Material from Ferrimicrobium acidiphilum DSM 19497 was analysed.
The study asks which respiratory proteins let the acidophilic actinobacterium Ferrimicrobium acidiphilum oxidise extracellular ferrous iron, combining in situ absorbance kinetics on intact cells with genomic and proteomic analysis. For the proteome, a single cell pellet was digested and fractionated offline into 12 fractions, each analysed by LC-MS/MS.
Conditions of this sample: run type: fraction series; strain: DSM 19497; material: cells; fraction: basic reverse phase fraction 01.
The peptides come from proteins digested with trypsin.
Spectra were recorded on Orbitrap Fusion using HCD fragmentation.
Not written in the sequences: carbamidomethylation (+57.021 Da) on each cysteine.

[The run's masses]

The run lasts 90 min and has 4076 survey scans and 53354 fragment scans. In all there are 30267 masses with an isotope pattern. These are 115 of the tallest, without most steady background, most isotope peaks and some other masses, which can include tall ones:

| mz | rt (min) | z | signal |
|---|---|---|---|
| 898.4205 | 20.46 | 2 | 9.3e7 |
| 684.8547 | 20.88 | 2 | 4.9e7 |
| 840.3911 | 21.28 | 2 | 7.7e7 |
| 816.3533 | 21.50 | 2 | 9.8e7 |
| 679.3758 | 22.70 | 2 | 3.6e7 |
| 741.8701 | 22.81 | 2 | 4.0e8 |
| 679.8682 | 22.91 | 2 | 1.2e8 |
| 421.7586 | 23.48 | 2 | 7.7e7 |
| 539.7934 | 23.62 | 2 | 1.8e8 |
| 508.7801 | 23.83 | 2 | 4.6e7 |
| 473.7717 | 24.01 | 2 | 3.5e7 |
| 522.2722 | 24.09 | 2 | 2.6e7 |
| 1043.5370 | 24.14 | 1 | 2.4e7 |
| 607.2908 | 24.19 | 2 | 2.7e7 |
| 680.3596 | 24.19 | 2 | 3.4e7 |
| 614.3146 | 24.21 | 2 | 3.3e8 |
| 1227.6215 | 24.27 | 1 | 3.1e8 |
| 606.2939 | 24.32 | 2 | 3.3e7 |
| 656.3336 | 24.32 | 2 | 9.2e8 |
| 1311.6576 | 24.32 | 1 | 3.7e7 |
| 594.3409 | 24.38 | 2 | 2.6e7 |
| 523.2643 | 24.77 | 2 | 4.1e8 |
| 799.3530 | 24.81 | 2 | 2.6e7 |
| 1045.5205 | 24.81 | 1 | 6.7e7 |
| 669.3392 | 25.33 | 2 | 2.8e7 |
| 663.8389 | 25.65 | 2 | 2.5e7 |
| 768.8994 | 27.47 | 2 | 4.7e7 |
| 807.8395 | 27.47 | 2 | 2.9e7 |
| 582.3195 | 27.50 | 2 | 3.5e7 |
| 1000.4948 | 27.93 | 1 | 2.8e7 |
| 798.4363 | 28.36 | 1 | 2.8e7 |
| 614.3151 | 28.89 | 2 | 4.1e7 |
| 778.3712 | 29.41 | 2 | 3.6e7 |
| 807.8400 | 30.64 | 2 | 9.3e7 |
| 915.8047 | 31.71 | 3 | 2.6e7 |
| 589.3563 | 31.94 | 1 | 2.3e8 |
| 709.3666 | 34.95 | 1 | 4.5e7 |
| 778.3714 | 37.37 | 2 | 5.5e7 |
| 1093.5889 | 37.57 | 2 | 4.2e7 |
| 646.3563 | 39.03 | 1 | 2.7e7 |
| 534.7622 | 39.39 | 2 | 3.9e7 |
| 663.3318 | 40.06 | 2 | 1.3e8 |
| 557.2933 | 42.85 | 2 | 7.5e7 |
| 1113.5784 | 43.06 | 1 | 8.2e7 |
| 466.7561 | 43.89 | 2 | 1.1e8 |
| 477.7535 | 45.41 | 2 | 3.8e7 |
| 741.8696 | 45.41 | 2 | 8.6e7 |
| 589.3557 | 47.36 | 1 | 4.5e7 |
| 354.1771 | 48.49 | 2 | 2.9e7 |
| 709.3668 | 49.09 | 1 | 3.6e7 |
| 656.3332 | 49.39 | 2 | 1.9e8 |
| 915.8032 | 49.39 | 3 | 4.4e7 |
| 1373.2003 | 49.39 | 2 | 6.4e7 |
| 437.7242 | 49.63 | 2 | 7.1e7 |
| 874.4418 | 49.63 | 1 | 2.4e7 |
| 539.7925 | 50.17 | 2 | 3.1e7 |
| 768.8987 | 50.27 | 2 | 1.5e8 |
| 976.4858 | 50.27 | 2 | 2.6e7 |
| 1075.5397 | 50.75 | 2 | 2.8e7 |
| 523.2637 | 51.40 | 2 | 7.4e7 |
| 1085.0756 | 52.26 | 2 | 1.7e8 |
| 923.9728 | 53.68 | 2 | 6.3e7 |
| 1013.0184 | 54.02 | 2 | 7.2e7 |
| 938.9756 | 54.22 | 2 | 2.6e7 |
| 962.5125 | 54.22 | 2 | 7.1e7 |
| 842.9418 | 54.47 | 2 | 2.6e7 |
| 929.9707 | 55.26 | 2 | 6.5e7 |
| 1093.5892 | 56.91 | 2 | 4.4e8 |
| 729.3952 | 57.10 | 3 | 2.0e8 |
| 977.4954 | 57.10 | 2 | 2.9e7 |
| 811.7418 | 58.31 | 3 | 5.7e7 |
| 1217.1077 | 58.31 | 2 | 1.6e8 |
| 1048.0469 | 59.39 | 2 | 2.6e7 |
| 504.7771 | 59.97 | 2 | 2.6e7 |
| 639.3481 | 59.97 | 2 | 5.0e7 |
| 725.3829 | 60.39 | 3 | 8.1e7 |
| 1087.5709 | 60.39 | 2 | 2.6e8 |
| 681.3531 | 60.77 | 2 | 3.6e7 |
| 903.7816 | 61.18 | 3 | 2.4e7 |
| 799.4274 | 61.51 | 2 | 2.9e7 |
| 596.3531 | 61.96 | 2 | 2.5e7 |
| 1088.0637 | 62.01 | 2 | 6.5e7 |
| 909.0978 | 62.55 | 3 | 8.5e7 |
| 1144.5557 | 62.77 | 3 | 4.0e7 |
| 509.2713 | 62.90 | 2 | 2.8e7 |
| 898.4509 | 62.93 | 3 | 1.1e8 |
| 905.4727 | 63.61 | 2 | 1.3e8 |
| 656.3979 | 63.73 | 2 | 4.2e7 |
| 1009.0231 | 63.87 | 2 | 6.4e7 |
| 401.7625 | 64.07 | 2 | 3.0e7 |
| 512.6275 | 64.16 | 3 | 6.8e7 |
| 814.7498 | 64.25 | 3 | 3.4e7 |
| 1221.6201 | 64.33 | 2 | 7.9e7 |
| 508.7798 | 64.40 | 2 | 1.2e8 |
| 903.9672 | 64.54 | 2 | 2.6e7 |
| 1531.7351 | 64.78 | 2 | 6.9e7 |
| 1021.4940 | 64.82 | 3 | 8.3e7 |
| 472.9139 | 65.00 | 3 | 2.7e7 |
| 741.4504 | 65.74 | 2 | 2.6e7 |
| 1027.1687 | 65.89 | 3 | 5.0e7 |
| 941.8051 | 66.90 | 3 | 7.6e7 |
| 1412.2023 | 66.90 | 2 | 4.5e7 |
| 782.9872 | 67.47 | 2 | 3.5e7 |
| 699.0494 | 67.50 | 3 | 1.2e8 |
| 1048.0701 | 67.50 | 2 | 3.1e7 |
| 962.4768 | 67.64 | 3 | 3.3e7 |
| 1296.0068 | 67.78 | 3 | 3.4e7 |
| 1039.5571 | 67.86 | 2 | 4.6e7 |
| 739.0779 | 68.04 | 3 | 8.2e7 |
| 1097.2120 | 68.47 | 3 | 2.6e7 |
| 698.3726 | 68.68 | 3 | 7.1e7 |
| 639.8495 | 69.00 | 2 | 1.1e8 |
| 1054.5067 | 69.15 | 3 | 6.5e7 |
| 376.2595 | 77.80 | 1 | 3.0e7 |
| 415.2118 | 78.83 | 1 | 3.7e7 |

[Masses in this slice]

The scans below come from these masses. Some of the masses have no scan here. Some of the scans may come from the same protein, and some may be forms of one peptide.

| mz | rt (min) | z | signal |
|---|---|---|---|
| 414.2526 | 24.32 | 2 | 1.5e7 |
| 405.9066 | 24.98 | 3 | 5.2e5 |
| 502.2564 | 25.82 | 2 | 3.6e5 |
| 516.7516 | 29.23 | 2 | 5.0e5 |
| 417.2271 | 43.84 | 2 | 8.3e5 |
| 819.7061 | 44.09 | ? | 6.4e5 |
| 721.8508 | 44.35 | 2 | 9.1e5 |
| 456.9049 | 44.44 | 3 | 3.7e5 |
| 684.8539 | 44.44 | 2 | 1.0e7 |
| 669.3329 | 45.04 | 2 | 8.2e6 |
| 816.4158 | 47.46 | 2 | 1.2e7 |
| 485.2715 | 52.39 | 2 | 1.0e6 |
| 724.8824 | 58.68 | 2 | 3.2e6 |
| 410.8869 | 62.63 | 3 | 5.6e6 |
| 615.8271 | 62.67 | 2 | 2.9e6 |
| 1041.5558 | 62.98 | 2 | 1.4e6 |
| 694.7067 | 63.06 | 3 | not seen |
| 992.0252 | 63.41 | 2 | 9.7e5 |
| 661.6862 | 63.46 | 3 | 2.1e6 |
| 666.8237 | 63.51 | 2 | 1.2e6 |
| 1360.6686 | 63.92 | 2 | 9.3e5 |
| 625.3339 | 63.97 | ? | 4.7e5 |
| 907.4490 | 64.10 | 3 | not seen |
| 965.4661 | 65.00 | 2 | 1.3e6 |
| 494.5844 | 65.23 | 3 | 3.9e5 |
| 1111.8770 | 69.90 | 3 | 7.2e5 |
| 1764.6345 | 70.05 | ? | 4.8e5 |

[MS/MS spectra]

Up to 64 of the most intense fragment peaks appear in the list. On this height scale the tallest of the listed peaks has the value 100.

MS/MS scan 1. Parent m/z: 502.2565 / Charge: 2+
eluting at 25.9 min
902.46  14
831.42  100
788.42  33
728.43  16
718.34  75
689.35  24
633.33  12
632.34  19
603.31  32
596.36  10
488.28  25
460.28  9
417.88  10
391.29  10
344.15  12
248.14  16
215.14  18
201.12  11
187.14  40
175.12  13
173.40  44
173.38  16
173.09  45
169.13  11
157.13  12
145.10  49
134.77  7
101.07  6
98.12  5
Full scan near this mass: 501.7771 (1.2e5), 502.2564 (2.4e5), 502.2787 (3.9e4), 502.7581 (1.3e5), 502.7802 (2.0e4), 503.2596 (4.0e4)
Call: TALDDLAER (99%)
Protein: Polyketide cyclase / dehydrase and lipid transport (FEAC_02840, A0A0D8FYV1)
Identified fragments:
- y1, 175.12
- y4, 488.28
- y5, 603.31
- y6, 718.34
- y7, 831.42
- y8, 902.46
- b2, 173.09
- a2, 145.10

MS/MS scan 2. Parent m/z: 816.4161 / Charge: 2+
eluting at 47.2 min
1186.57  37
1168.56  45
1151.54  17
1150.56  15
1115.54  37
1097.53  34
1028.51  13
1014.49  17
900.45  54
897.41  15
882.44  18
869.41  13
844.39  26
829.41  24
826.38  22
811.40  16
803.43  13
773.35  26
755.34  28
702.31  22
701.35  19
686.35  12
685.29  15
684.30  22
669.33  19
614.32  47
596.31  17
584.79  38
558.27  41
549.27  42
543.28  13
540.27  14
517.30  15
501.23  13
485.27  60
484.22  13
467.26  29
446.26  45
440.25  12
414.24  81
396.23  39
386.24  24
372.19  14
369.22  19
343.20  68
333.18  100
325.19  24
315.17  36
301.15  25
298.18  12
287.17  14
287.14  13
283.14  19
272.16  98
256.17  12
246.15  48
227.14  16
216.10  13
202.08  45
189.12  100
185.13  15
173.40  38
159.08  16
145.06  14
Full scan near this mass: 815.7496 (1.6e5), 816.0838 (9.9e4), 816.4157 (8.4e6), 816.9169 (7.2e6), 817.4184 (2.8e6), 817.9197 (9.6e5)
Call: SALAAAESQANTALSGGL (99%)
Protein: Putative ABC transporter-binding protein (FEAC_27220, A0A0D8FQH5)
Identified fragments:
- y2, 189.12
- y3, 246.15
- y4, 333.18
- y5, 446.26
- y6, 517.30
- y9, 803.43
- b2, 159.08
- b3, 272.16
- b4, 343.20
- b5, 414.24
- b6, 485.27
- b7, 614.32
- b8, 701.35
- b9, 829.41
- b10, 900.45
- b11, 1014.49
- b12, 1115.54
- b13, 1186.57
- y4-H2O, 315.17
- b4-H2O, 325.19
- b5-H2O, 396.23
- b6-H2O, 467.26
- b7-H2O, 596.31
- b9-H2O, 811.40
- b10-H2O, 882.44
- b12-H2O, 1097.53
- b13-H2O, 1168.56
- a5, 386.24
- int(SG), 145.06
- int(AL), 185.13
- int(SGG), 202.08
- int(SQ), 216.10
- int(ALA), 256.17
- int(SQA), 287.14

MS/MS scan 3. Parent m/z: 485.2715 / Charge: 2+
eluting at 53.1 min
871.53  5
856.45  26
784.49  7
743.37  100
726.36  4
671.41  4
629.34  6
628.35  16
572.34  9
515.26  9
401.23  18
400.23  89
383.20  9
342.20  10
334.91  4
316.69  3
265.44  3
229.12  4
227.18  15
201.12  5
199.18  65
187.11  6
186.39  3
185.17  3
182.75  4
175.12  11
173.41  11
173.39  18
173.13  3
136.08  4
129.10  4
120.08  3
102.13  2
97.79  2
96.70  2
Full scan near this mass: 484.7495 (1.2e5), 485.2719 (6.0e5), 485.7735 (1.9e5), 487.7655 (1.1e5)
Call: IIDLDPQR (99%)
Protein: 30S ribosomal protein S1 (rpsA, A0A0D8FSJ1)
Identified fragments:
- y1, 175.12
- y3, 400.23
- y4, 515.26
- y5, 628.35
- y6, 743.37
- y7, 856.45
- b2, 227.18
- b3, 342.20
- y3-NH3, 383.20
- a2, 199.18
- int(ID-CO), 201.12
- int(ID), 229.12

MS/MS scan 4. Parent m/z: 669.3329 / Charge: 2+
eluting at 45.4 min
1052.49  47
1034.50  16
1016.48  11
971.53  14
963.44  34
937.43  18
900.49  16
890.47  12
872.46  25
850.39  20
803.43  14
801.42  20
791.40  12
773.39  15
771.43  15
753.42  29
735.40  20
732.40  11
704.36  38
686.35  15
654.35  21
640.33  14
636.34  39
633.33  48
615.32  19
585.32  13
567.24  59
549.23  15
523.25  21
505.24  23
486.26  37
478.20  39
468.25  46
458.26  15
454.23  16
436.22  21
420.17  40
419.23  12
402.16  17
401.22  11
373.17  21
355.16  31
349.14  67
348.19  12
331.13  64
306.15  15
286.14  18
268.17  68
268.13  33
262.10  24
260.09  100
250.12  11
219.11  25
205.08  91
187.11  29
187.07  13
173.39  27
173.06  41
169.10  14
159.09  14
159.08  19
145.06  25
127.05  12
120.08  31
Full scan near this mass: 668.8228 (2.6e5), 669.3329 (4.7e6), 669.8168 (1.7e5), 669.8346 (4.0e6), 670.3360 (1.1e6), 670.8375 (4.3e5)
Call: none found

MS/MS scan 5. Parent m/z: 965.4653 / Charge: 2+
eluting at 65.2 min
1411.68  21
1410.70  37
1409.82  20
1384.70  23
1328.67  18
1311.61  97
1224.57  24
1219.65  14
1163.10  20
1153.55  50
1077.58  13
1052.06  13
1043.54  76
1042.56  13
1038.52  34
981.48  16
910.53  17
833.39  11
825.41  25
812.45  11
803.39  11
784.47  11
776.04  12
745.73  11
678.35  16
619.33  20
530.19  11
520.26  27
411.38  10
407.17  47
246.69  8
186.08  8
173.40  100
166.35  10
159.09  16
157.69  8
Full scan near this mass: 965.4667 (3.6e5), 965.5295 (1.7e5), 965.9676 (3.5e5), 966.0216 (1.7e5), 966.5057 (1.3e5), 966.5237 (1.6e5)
Call: GYWLVSADGGVFNFGNAR (90%)
Protein: Uncharacterized protein (FEAC_00480, A0A0D8FXQ7)
Identified fragments:
- y7, 825.41
- y10, 1038.52
- y11, 1153.55
- y12, 1224.57
- y13, 1311.61
- y14, 1410.70
- b3, 407.17
- b4, 520.26
- b5, 619.33
- immonium W, 159.09

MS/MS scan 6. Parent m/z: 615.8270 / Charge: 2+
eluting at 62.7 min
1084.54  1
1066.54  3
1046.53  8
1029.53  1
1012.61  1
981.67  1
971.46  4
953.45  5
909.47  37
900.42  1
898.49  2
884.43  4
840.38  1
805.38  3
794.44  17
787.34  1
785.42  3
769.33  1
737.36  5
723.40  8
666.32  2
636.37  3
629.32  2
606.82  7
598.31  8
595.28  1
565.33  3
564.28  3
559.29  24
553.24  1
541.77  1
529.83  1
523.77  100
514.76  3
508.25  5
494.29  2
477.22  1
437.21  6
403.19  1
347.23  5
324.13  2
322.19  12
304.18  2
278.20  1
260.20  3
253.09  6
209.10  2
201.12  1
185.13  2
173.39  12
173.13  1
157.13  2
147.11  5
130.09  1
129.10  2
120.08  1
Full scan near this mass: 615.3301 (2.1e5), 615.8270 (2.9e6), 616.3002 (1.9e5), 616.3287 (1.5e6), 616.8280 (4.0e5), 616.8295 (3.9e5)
Call: LAHDASAAFSLK (99%)
Protein: DUF4232 domain-containing protein (FEAC_03240, A0A0D8FYV9)
Identified fragments:
- y1, 147.11
- y2, 260.20
- y3, 347.23
- y4, 494.29
- y5, 565.33
- y6, 636.37
- y7, 723.40
- y8, 794.44
- y9, 909.47
- y10, 1046.53
- y10 2+, 523.77
- y11 2+, 559.29
- b2, 185.13
- b3, 322.19
- b4, 437.21
- b5, 508.25
- b6, 595.28
- b7, 666.32
- b8, 737.36
- b9, 884.43
- b10, 971.46
- b11, 1084.54
- y1-H2O, 129.10
- y1-NH3, 130.09
- y10-H2O 2+, 514.76
- b3-H2O, 304.18
- b10-H2O, 953.45
- b10-H2O 2+, 477.22
- b11-H2O, 1066.54
- a2, 157.13
- p-H2O 2+, 606.82
- int(SL-CO), 173.13
- int(SL), 201.12
- int(AH), 209.10
- int(HD), 253.09
- int(AHD), 324.13
- immonium F, 120.08

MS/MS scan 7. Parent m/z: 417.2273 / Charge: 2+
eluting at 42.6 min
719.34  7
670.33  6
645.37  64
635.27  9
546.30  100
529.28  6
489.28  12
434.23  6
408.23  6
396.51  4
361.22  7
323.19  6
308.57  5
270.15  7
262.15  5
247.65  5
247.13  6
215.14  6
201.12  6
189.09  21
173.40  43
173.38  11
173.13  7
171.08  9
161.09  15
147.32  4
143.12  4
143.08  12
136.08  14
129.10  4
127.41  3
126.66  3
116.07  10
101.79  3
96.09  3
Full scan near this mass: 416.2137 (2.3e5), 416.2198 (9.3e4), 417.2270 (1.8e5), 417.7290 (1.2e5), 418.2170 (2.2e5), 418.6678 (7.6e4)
Call: STVGQVSR (99%)
Protein: DUF4232 domain-containing protein (FEAC_03240, A0A0D8FYV9)
Identified fragments:
- y2, 262.15
- y3, 361.22
- y4, 489.28
- y5, 546.30
- y6, 645.37
- y6 2+, 323.19
- b2, 189.09
- y5-NH3, 529.28
- b2-H2O, 171.08
- b3-H2O, 270.15
- a2, 161.09
- p-H2O 2+, 408.23
- int(TV-CO), 173.13
- int(TV), 201.12

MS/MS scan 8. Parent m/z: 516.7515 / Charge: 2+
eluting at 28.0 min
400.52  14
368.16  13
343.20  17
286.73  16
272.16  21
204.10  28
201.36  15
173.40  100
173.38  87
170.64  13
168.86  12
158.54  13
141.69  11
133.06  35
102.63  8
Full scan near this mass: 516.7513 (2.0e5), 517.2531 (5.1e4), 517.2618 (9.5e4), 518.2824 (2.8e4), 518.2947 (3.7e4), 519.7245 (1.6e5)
Compared with scan 2, this peptide measures about 599.33 Da lighter. Shared peaks include that scan's b3 and b4. Moved by the same mass: scan 2's y9 to 204.10 (y2 here).
Call: SALAAAESQAN (85%)
Protein: Putative ABC transporter-binding protein (FEAC_27220, A0A0D8FQH5)
Identified fragments:
- y1, 133.06
- y2, 204.10
- b3, 272.16
- b4, 343.20

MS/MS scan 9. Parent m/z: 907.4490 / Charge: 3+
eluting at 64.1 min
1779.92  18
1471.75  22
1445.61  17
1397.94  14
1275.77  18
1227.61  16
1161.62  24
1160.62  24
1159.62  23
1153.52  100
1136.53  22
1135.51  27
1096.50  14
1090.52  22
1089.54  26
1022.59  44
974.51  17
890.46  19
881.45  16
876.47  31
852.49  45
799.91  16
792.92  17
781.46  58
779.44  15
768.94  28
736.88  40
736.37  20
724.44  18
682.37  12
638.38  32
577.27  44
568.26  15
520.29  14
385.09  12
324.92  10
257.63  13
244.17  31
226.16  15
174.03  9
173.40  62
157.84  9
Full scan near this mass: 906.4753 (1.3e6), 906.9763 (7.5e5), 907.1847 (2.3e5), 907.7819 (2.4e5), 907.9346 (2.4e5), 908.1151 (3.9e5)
Call: LIDDMFETMYDAPGVGLAGPQVGVPK (60%)
Protein: Peptide deformylase (def, A0A0D8FST1), if the peptide is right
Identified fragments:
- y2, 244.17
- y7, 724.44
- y8, 781.46
- y9, 852.49
- y11, 1022.59
- y14 2+, 638.38
- b12, 1445.61
- y2-H2O, 226.16

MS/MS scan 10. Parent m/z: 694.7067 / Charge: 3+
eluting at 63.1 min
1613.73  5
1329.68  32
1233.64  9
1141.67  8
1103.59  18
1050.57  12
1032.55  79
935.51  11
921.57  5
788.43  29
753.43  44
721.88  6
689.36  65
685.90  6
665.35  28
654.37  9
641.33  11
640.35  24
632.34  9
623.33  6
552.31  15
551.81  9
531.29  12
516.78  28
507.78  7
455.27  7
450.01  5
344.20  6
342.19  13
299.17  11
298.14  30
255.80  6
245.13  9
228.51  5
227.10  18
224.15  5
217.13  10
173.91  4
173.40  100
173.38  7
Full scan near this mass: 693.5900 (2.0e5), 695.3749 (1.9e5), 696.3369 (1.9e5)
Call: QAVPLMIPEAPFVGTGVEAR (99%)
Protein: DNA-directed RNA polymerase subunit beta (rpoB, A0A0D8FWV3)
Identified fragments:
- y5, 531.29
- y6, 632.34
- y7, 689.36
- y8, 788.43
- y9, 935.51
- y10, 1032.55
- y10 2+, 516.78
- y11, 1103.59
- y13, 1329.68
- y13 2+, 665.35
- y14 2+, 721.88
- b3, 299.17
- b6, 640.35
- b7, 753.43
- b10, 1050.57
- y10-H2O 2+, 507.78
- b6-NH3, 623.33
- int(PF-CO), 217.13
- int(PE), 227.10
- int(PF), 245.13
- int(PEA), 298.14
- int(PLM), 342.19
- int(PFV), 344.20
- int(PLMI), 455.27
- int(PEAPFV), 641.33

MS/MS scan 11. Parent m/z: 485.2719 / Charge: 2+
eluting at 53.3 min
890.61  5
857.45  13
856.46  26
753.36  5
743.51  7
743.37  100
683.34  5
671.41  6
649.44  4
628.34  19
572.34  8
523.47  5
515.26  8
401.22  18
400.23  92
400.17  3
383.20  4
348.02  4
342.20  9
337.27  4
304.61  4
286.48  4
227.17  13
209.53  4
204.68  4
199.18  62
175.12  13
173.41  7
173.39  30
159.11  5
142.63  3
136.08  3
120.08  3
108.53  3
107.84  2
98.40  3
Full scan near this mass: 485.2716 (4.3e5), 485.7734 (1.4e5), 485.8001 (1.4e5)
The same precursor as scan 3 and at about the same time. Recurring here: scan 3's b2, b3, y1, y3, y4, y5, y6 and y7.
Call: IIDLDPQR (99%)
Protein: 30S ribosomal protein S1 (rpsA, A0A0D8FSJ1)
Identified fragments:
- y1, 175.12
- y3, 400.23
- y4, 515.26
- y5, 628.34
- y6, 743.37
- y7, 856.46
- b2, 227.17
- b3, 342.20
- y3-NH3, 383.20
- a2, 199.18

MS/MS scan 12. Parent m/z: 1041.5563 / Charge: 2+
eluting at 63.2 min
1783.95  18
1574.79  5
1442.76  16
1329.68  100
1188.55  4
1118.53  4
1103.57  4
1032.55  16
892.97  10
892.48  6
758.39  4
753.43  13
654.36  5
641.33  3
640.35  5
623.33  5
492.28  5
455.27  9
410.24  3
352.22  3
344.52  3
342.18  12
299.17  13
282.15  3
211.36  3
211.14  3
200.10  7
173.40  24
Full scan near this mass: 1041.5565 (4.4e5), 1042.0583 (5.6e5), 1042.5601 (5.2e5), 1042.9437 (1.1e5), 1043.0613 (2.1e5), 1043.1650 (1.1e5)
The same neutral mass as scan 10, in a different charge state and at about the same time. The peaks in common include scan 10's b3, b6, b7, y10, y11 and y13.
Call: QAVPLMIPEAPFVGTGVEAR (90%)
Protein: DNA-directed RNA polymerase subunit beta (rpoB, A0A0D8FWV3)
Identified fragments:
- y10, 1032.55
- y11, 1103.57
- y13, 1329.68
- y14, 1442.76
- y17, 1783.95
- y17 2+, 892.48
- b2, 200.10
- b3, 299.17
- b6, 640.35
- b7, 753.43
- b3-NH3, 282.15
- b5-NH3, 492.28
- b6-NH3, 623.33
- int(PL), 211.14
- int(PLM), 342.18
- int(PLMI), 455.27
- int(PEAPFV), 641.33

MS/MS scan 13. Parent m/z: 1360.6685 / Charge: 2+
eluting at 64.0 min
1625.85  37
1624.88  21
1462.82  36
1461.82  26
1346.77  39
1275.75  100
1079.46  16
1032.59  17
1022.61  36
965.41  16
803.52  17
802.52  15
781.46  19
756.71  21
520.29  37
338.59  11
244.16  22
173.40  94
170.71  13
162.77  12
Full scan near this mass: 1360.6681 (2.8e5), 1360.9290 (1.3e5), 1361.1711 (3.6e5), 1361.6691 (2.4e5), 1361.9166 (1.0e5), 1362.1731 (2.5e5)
Call: LIDDMFETMYDAPGVGLAGPQVGVPK (90%)
Protein: Peptide deformylase (def, A0A0D8FST1)
Identified fragments:
- y2, 244.16
- y8, 781.46
- y11, 1022.61
- y14, 1275.75
- y15, 1346.77
- y16, 1461.82
- y17, 1624.88
- y16 isotope, 1462.82

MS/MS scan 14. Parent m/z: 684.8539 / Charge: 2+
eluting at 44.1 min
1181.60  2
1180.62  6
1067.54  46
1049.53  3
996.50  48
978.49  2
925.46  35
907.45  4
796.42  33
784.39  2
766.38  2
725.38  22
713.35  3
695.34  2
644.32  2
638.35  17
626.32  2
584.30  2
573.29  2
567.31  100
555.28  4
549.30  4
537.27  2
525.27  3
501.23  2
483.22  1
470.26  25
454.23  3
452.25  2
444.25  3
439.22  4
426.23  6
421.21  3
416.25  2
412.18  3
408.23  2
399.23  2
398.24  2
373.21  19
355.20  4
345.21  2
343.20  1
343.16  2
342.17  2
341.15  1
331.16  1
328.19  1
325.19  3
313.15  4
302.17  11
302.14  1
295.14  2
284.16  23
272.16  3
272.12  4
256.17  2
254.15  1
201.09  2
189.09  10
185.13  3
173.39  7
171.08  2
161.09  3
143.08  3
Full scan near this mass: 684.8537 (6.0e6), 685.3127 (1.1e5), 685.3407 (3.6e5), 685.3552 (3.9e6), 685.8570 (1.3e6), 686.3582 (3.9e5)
Call: TSIAAEASAPPPEK (99%)
Protein: Putative ABC transporter-binding protein (FEAC_27220, A0A0D8FQH5)
Identified fragments:
- y4, 470.26
- y5, 567.31
- y6, 638.35
- y7, 725.38
- y8, 796.42
- y9, 925.46
- y11, 1067.54
- y12, 1180.62
- b2, 189.09
- b3, 302.17
- b4, 373.21
- b5, 444.25
- b6, 573.29
- b7, 644.32
- b11, 996.50
- y4-H2O, 452.25
- y5-H2O, 549.30
- y9-H2O, 907.45
- y9-H2O 2+, 454.23
- y11-H2O, 1049.53
- y11-H2O 2+, 525.27
- b2-H2O, 171.08
- b3-H2O, 284.16
- b4-H2O, 355.20
- b5-H2O, 426.23
- b6-H2O, 555.28
- b7-H2O, 626.32
- b8-H2O, 713.35
- b9-H2O, 784.39
- b11-H2O, 978.49
- a2, 161.09
- a4, 345.21
- a5, 416.25
- int(AA), 143.08
- int(IA), 185.13
- int(AE), 201.09
- int(SIA-H2O), 254.15
- int(IAA), 256.17
- int(AAE), 272.12
- int(SIA), 272.16
- int(AAEA), 343.16
- int(PPPE), 421.21

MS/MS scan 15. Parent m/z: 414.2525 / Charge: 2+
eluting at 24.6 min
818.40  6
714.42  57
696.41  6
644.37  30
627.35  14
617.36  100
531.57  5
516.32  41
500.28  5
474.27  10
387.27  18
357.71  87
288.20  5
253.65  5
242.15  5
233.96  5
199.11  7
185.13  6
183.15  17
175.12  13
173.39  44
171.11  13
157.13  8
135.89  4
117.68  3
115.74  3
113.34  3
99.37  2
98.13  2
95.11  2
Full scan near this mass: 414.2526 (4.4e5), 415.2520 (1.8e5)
Call: LPTEVLR (99%)
Protein: DUF4232 domain-containing protein (FEAC_03240, A0A0D8FYV9)
Identified fragments:
- y1, 175.12
- y2, 288.20
- y3, 387.27
- y4, 516.32
- y5, 617.36
- y6, 714.42
- y6 2+, 357.71
- y6-H2O, 696.41
- a2, 183.15
- int(PT-CO), 171.11
- int(PT), 199.11

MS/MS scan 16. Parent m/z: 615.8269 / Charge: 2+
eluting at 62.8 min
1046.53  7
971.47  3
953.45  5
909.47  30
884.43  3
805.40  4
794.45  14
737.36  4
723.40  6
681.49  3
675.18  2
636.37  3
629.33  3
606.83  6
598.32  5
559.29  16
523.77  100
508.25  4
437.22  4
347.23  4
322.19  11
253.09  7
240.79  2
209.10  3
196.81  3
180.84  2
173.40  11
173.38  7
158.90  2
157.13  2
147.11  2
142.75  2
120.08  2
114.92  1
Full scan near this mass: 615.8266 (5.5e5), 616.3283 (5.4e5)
Same precursor as scan 6 and at about the same time. Shared peaks include scan 6's y3, y6, y7, y8, y9, y10, y10 2+ and y11 2+.
Call: LAHDASAAFSLK (99%)
Protein: DUF4232 domain-containing protein (FEAC_03240, A0A0D8FYV9)
Identified fragments:
- y1, 147.11
- y3, 347.23
- y6, 636.37
- y7, 723.40
- y8, 794.45
- y9, 909.47
- y10, 1046.53
- y10 2+, 523.77
- y11 2+, 559.29
- b3, 322.19
- b4, 437.22
- b5, 508.25
- b8, 737.36
- b9, 884.43
- b10, 971.47
- b10-H2O, 953.45
- a2, 157.13
- p-H2O 2+, 606.83
- int(AH), 209.10
- int(HD), 253.09
- immonium F, 120.08

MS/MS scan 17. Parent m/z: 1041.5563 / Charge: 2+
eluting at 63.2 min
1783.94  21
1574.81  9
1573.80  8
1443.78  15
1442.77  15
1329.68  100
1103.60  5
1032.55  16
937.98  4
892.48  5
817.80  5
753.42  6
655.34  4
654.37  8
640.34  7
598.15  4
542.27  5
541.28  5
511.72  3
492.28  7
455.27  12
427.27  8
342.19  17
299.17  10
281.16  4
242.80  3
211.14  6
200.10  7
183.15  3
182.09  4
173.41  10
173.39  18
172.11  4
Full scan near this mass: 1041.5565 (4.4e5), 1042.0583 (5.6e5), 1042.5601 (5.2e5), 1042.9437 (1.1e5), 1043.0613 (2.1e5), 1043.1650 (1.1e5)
Same precursor as scan 12 and at about the same time. Recurring here: scan 12's b3, b6, b7, y10, y13, y14, y17 and y17 2+.
Call: QAVPLMIPEAPFVGTGVEAR (90%)
Protein: DNA-directed RNA polymerase subunit beta (rpoB, A0A0D8FWV3)
Identified fragments:
- y10, 1032.55
- y11, 1103.60
- y13, 1329.68
- y14, 1442.77
- y15, 1573.80
- y17, 1783.94
- y17 2+, 892.48
- b2, 200.10
- b3, 299.17
- b6, 640.34
- b7, 753.42
- b2-H2O, 182.09
- b3-H2O, 281.16
- b5-NH3, 492.28
- a2, 172.11
- int(PL-CO), 183.15
- int(PL), 211.14
- int(PLM), 342.19
- int(PLMI), 455.27
- y15 isotope, 1574.81

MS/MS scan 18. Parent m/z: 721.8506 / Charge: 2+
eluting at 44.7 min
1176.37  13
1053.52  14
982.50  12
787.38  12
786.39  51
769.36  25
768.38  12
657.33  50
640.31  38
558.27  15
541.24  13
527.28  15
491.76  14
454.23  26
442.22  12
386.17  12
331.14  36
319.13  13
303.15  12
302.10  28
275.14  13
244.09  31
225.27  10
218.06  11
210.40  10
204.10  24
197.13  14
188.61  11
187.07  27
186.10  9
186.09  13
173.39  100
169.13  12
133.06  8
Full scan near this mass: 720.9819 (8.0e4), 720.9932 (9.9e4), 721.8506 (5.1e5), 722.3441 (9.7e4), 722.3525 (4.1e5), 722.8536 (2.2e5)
Call: CGILNVEPVAADQG (99%)
Protein: DUF4232 domain-containing protein (FEAC_03240, A0A0D8FYV9)
Identified fragments:
- y2, 204.10
- y3, 319.13
- b2, 218.06
- b3, 331.14
- b5, 558.27
- b6, 657.33
- b7, 786.39
- b9, 982.50
- b10, 1053.52
- y2-H2O, 186.09
- y2-NH3, 187.07
- y3-NH3, 302.10
- b5-NH3, 541.24
- b6-NH3, 640.31
- b7-H2O, 768.38
- b7-NH3, 769.36
- a3, 303.15
- int(PV-CO), 169.13
- int(PV), 197.13
- int(DQ), 244.09
- int(AADQ), 386.17

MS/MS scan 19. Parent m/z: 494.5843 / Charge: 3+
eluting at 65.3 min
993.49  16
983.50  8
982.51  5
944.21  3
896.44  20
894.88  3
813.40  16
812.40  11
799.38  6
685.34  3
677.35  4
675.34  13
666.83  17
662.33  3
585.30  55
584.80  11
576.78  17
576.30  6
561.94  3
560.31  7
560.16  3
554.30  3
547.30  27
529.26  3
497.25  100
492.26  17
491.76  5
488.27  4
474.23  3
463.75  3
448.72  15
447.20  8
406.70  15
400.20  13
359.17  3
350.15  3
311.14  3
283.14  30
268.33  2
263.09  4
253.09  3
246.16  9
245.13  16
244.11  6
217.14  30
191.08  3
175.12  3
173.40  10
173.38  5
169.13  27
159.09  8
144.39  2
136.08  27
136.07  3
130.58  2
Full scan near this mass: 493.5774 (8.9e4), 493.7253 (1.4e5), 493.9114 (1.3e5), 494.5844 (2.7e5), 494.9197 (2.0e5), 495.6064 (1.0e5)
Call: LMMLPPHDPQFR (99%)
Protein: Uncharacterized protein (FEAC_18700, A0A0D8FTE0)
Identified fragments:
- y1, 175.12
- y4, 547.30
- y5, 662.33
- y6, 799.38
- y6 2+, 400.20
- y7, 896.44
- y7 2+, 448.72
- y8, 993.49
- y8 2+, 497.25
- b2, 245.13
- a2, 217.14
- int(PPHD), 447.20

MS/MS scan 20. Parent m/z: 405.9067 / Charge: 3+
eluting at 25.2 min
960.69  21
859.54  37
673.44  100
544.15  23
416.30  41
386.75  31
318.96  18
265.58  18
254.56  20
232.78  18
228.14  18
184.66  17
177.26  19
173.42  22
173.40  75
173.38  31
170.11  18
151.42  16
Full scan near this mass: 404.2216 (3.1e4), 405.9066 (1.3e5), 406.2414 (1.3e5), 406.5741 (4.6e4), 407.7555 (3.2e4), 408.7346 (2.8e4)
Call: LNESVGSILKR (99%)
Protein: Glutathione transport system permease protein GsiC (gsiC1, A0A0D8FXV7)
Identified fragments:
- y3, 416.30
- y6, 673.44
- y7 2+, 386.75
- y8, 859.54
- b2, 228.14

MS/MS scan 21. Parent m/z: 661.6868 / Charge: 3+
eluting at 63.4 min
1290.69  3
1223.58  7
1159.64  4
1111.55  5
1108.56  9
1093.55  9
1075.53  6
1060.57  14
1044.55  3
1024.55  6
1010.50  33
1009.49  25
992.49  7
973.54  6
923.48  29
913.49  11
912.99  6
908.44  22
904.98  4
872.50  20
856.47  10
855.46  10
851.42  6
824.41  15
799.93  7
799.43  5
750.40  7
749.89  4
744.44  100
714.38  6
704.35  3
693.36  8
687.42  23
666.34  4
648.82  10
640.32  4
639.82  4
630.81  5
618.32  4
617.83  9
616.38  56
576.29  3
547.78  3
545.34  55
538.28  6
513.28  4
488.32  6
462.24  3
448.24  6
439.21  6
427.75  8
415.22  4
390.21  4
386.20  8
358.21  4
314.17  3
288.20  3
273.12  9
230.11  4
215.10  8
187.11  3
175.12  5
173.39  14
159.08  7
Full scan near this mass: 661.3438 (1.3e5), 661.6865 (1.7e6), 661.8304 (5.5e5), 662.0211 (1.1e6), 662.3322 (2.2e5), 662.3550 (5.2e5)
Call: SANLVAHMVSTQGAAGSIIR (99%)
Protein: DUF4232 domain-containing protein (FEAC_03240, A0A0D8FYV9)
Identified fragments:
- y1, 175.12
- y2, 288.20
- y4, 488.32
- y5, 545.34
- y6, 616.38
- y7, 687.42
- y8, 744.44
- y9, 872.50
- y10, 973.54
- y11, 1060.57
- y12, 1159.64
- y13, 1290.69
- y14 2+, 714.38
- y15 2+, 749.89
- y16 2+, 799.43
- y18 2+, 912.99
- b2, 159.08
- b3, 273.12
- b4, 386.20
- b7, 693.36
- b8, 824.41
- b9, 923.48
- b9 2+, 462.24
- b10, 1010.50
- b11, 1111.55
- b13 2+, 648.82
- b19 2+, 904.98
- y9-NH3, 855.46
- y9-H2O 2+, 427.75
- b10-H2O, 992.49
- b11-H2O, 1093.55
- b13-H2O 2+, 639.82
- a4, 358.21
- int(VS), 187.11
- int(TQ), 230.11
- int(VAHM), 439.21
- b13-H2O 2+ isotope, 640.32
- y16 2+ isotope, 799.93
- y9-NH3 isotope, 856.47
- y18 2+ isotope, 913.49
Likely also present: VDVTGFQWGWK (2+, m/z 661.83): b2 215.10, b3 314.17, b4 415.22, y4 576.29, y5 704.35, y6 851.42, y7 908.44, y8 1009.49, y9 1108.56, y10 1223.58

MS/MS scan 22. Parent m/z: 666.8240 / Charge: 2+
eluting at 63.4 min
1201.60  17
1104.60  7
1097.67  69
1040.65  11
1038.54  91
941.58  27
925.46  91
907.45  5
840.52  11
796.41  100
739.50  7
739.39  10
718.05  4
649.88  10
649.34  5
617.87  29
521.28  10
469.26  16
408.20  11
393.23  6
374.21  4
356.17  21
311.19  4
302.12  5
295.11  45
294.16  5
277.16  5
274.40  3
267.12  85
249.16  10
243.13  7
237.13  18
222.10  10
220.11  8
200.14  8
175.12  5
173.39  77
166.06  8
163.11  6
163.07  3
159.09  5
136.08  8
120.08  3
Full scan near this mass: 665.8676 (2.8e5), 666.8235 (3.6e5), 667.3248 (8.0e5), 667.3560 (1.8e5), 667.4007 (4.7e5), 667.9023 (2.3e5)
Call: MYLEGAFFQAR (99%)
Protein: DNA-directed RNA polymerase subunit beta (rpoB, A0A0D8FWV3)
Identified fragments:
- y1, 175.12
- y3, 374.21
- y4, 521.28
- y6, 739.39
- y7, 796.41
- y8, 925.46
- y9, 1038.54
- y10, 1201.60
- b2, 295.11
- b3, 408.20
- y8-H2O, 907.45
- a2, 267.12
- int(LE), 243.13
- int(YL-CO), 249.16
- int(YL), 277.16
- immonium F, 120.08
- immonium Y, 136.08
Likely also present: VHGVTTPVIVGVR (2+, m/z 667.40): b2 237.13, b3 294.16, b4 393.23, y9 941.58, y10 1040.65, y11 1097.67

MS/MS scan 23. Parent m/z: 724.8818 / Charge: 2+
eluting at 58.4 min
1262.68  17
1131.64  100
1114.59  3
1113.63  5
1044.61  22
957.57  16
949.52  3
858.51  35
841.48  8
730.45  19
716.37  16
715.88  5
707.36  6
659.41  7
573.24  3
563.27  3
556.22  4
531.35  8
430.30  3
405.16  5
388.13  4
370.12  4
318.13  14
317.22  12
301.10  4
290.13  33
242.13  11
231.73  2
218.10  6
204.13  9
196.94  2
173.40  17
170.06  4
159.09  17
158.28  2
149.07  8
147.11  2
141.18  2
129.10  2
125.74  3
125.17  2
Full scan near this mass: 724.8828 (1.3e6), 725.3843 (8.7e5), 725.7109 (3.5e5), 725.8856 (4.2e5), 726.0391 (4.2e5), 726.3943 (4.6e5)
Call: WMSSVQAQTILGK (99%)
Protein: Putative ABC transporter-binding protein (FEAC_27220, A0A0D8FQH5)
Identified fragments:
- y1, 147.11
- y2, 204.13
- y3, 317.22
- y4, 430.30
- y5, 531.35
- y6, 659.41
- y7, 730.45
- y8, 858.51
- y9, 957.57
- y10, 1044.61
- y11, 1131.64
- y12, 1262.68
- b2, 318.13
- b3, 405.16
- y1-H2O, 129.10
- y8-NH3, 841.48
- y11-H2O, 1113.63
- b5-H2O, 573.24
- a2, 290.13
- p-H2O 2+, 715.88
- p-NH3 2+, 716.37
- immonium W, 159.09

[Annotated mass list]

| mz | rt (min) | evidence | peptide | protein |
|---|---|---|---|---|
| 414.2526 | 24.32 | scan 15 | LPTEVLR | DUF4232 domain-containing protein (A0A0D8FYV9) |
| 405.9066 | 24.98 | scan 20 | LNESVGSILKR | gsiC1 |
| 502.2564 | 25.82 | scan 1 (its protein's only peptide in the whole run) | TALDDLAER | Polyketide cyclase / dehydrase and lipid transport (A0A0D8FYV1) (rests on one peptide) |
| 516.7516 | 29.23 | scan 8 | SALAAAESQAN | Putative ABC transporter-binding protein (A0A0D8FQH5) |
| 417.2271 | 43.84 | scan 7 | STVGQVSR | DUF4232 domain-containing protein (A0A0D8FYV9) |
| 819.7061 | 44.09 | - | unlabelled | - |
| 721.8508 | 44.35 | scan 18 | CGILNVEPVAADQG | DUF4232 domain-containing protein (A0A0D8FYV9) |
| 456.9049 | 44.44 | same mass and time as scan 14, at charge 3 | TSIAAEASAPPPEK | Putative ABC transporter-binding protein (A0A0D8FQH5) |
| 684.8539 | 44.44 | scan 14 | TSIAAEASAPPPEK | Putative ABC transporter-binding protein (A0A0D8FQH5) |
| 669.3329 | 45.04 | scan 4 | unlabelled | - |
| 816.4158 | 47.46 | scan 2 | SALAAAESQANTALSGGL | Putative ABC transporter-binding protein (A0A0D8FQH5) |
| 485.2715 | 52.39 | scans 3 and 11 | IIDLDPQR | rpsA |
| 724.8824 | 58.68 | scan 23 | WMSSVQAQTILGK | Putative ABC transporter-binding protein (A0A0D8FQH5) |
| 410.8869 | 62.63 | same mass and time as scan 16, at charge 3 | LAHDASAAFSLK | DUF4232 domain-containing protein (A0A0D8FYV9) |
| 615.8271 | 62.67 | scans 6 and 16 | LAHDASAAFSLK | DUF4232 domain-containing protein (A0A0D8FYV9) |
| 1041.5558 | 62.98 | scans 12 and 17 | QAVPLMIPEAPFVGTGVEAR | rpoB |
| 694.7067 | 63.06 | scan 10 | QAVPLMIPEAPFVGTGVEAR | rpoB |
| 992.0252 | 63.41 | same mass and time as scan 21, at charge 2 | SANLVAHMVSTQGAAGSIIR | DUF4232 domain-containing protein (A0A0D8FYV9) |
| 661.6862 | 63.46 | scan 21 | SANLVAHMVSTQGAAGSIIR | DUF4232 domain-containing protein (A0A0D8FYV9) |
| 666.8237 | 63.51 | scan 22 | MYLEGAFFQAR | rpoB |
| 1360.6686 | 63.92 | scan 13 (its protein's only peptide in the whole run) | LIDDMFETMYDAPGVGLAGPQVGVPK | def (rests on one peptide) |
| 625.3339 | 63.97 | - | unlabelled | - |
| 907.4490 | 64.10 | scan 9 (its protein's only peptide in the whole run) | LIDDMFETMYDAPGVGLAGPQVGVPK (uncertain) | def, if the peptide is right (rests on one peptide) |
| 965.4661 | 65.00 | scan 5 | GYWLVSADGGVFNFGNAR | Uncharacterized protein (A0A0D8FXQ7) |
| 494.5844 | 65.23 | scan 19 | LMMLPPHDPQFR | Uncharacterized protein (A0A0D8FTE0) |
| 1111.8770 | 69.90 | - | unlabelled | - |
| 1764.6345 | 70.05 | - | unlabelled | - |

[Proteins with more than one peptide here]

- Scans 2, 8, 14 and 23: 4 peptides of Putative ABC transporter-binding protein (FEAC_27220, A0A0D8FQH5). These scans cover residues 350-362, 375-388 and 428-445 of its 445 residues.
- Scans 6, 7, 15, 16, 18 and 21: 5 peptides of DUF4232 domain-containing protein (FEAC_03240, A0A0D8FYV9). These scans cover residues 63-70, 73-92, 122-128, 138-149 and 199-212 of its 212 residues.
- Scans 10, 12, 17 and 22: 2 peptides of DNA-directed RNA polymerase subunit beta (rpoB, A0A0D8FWV3). These scans cover residues 257-267 and 596-615 of its 1183 residues.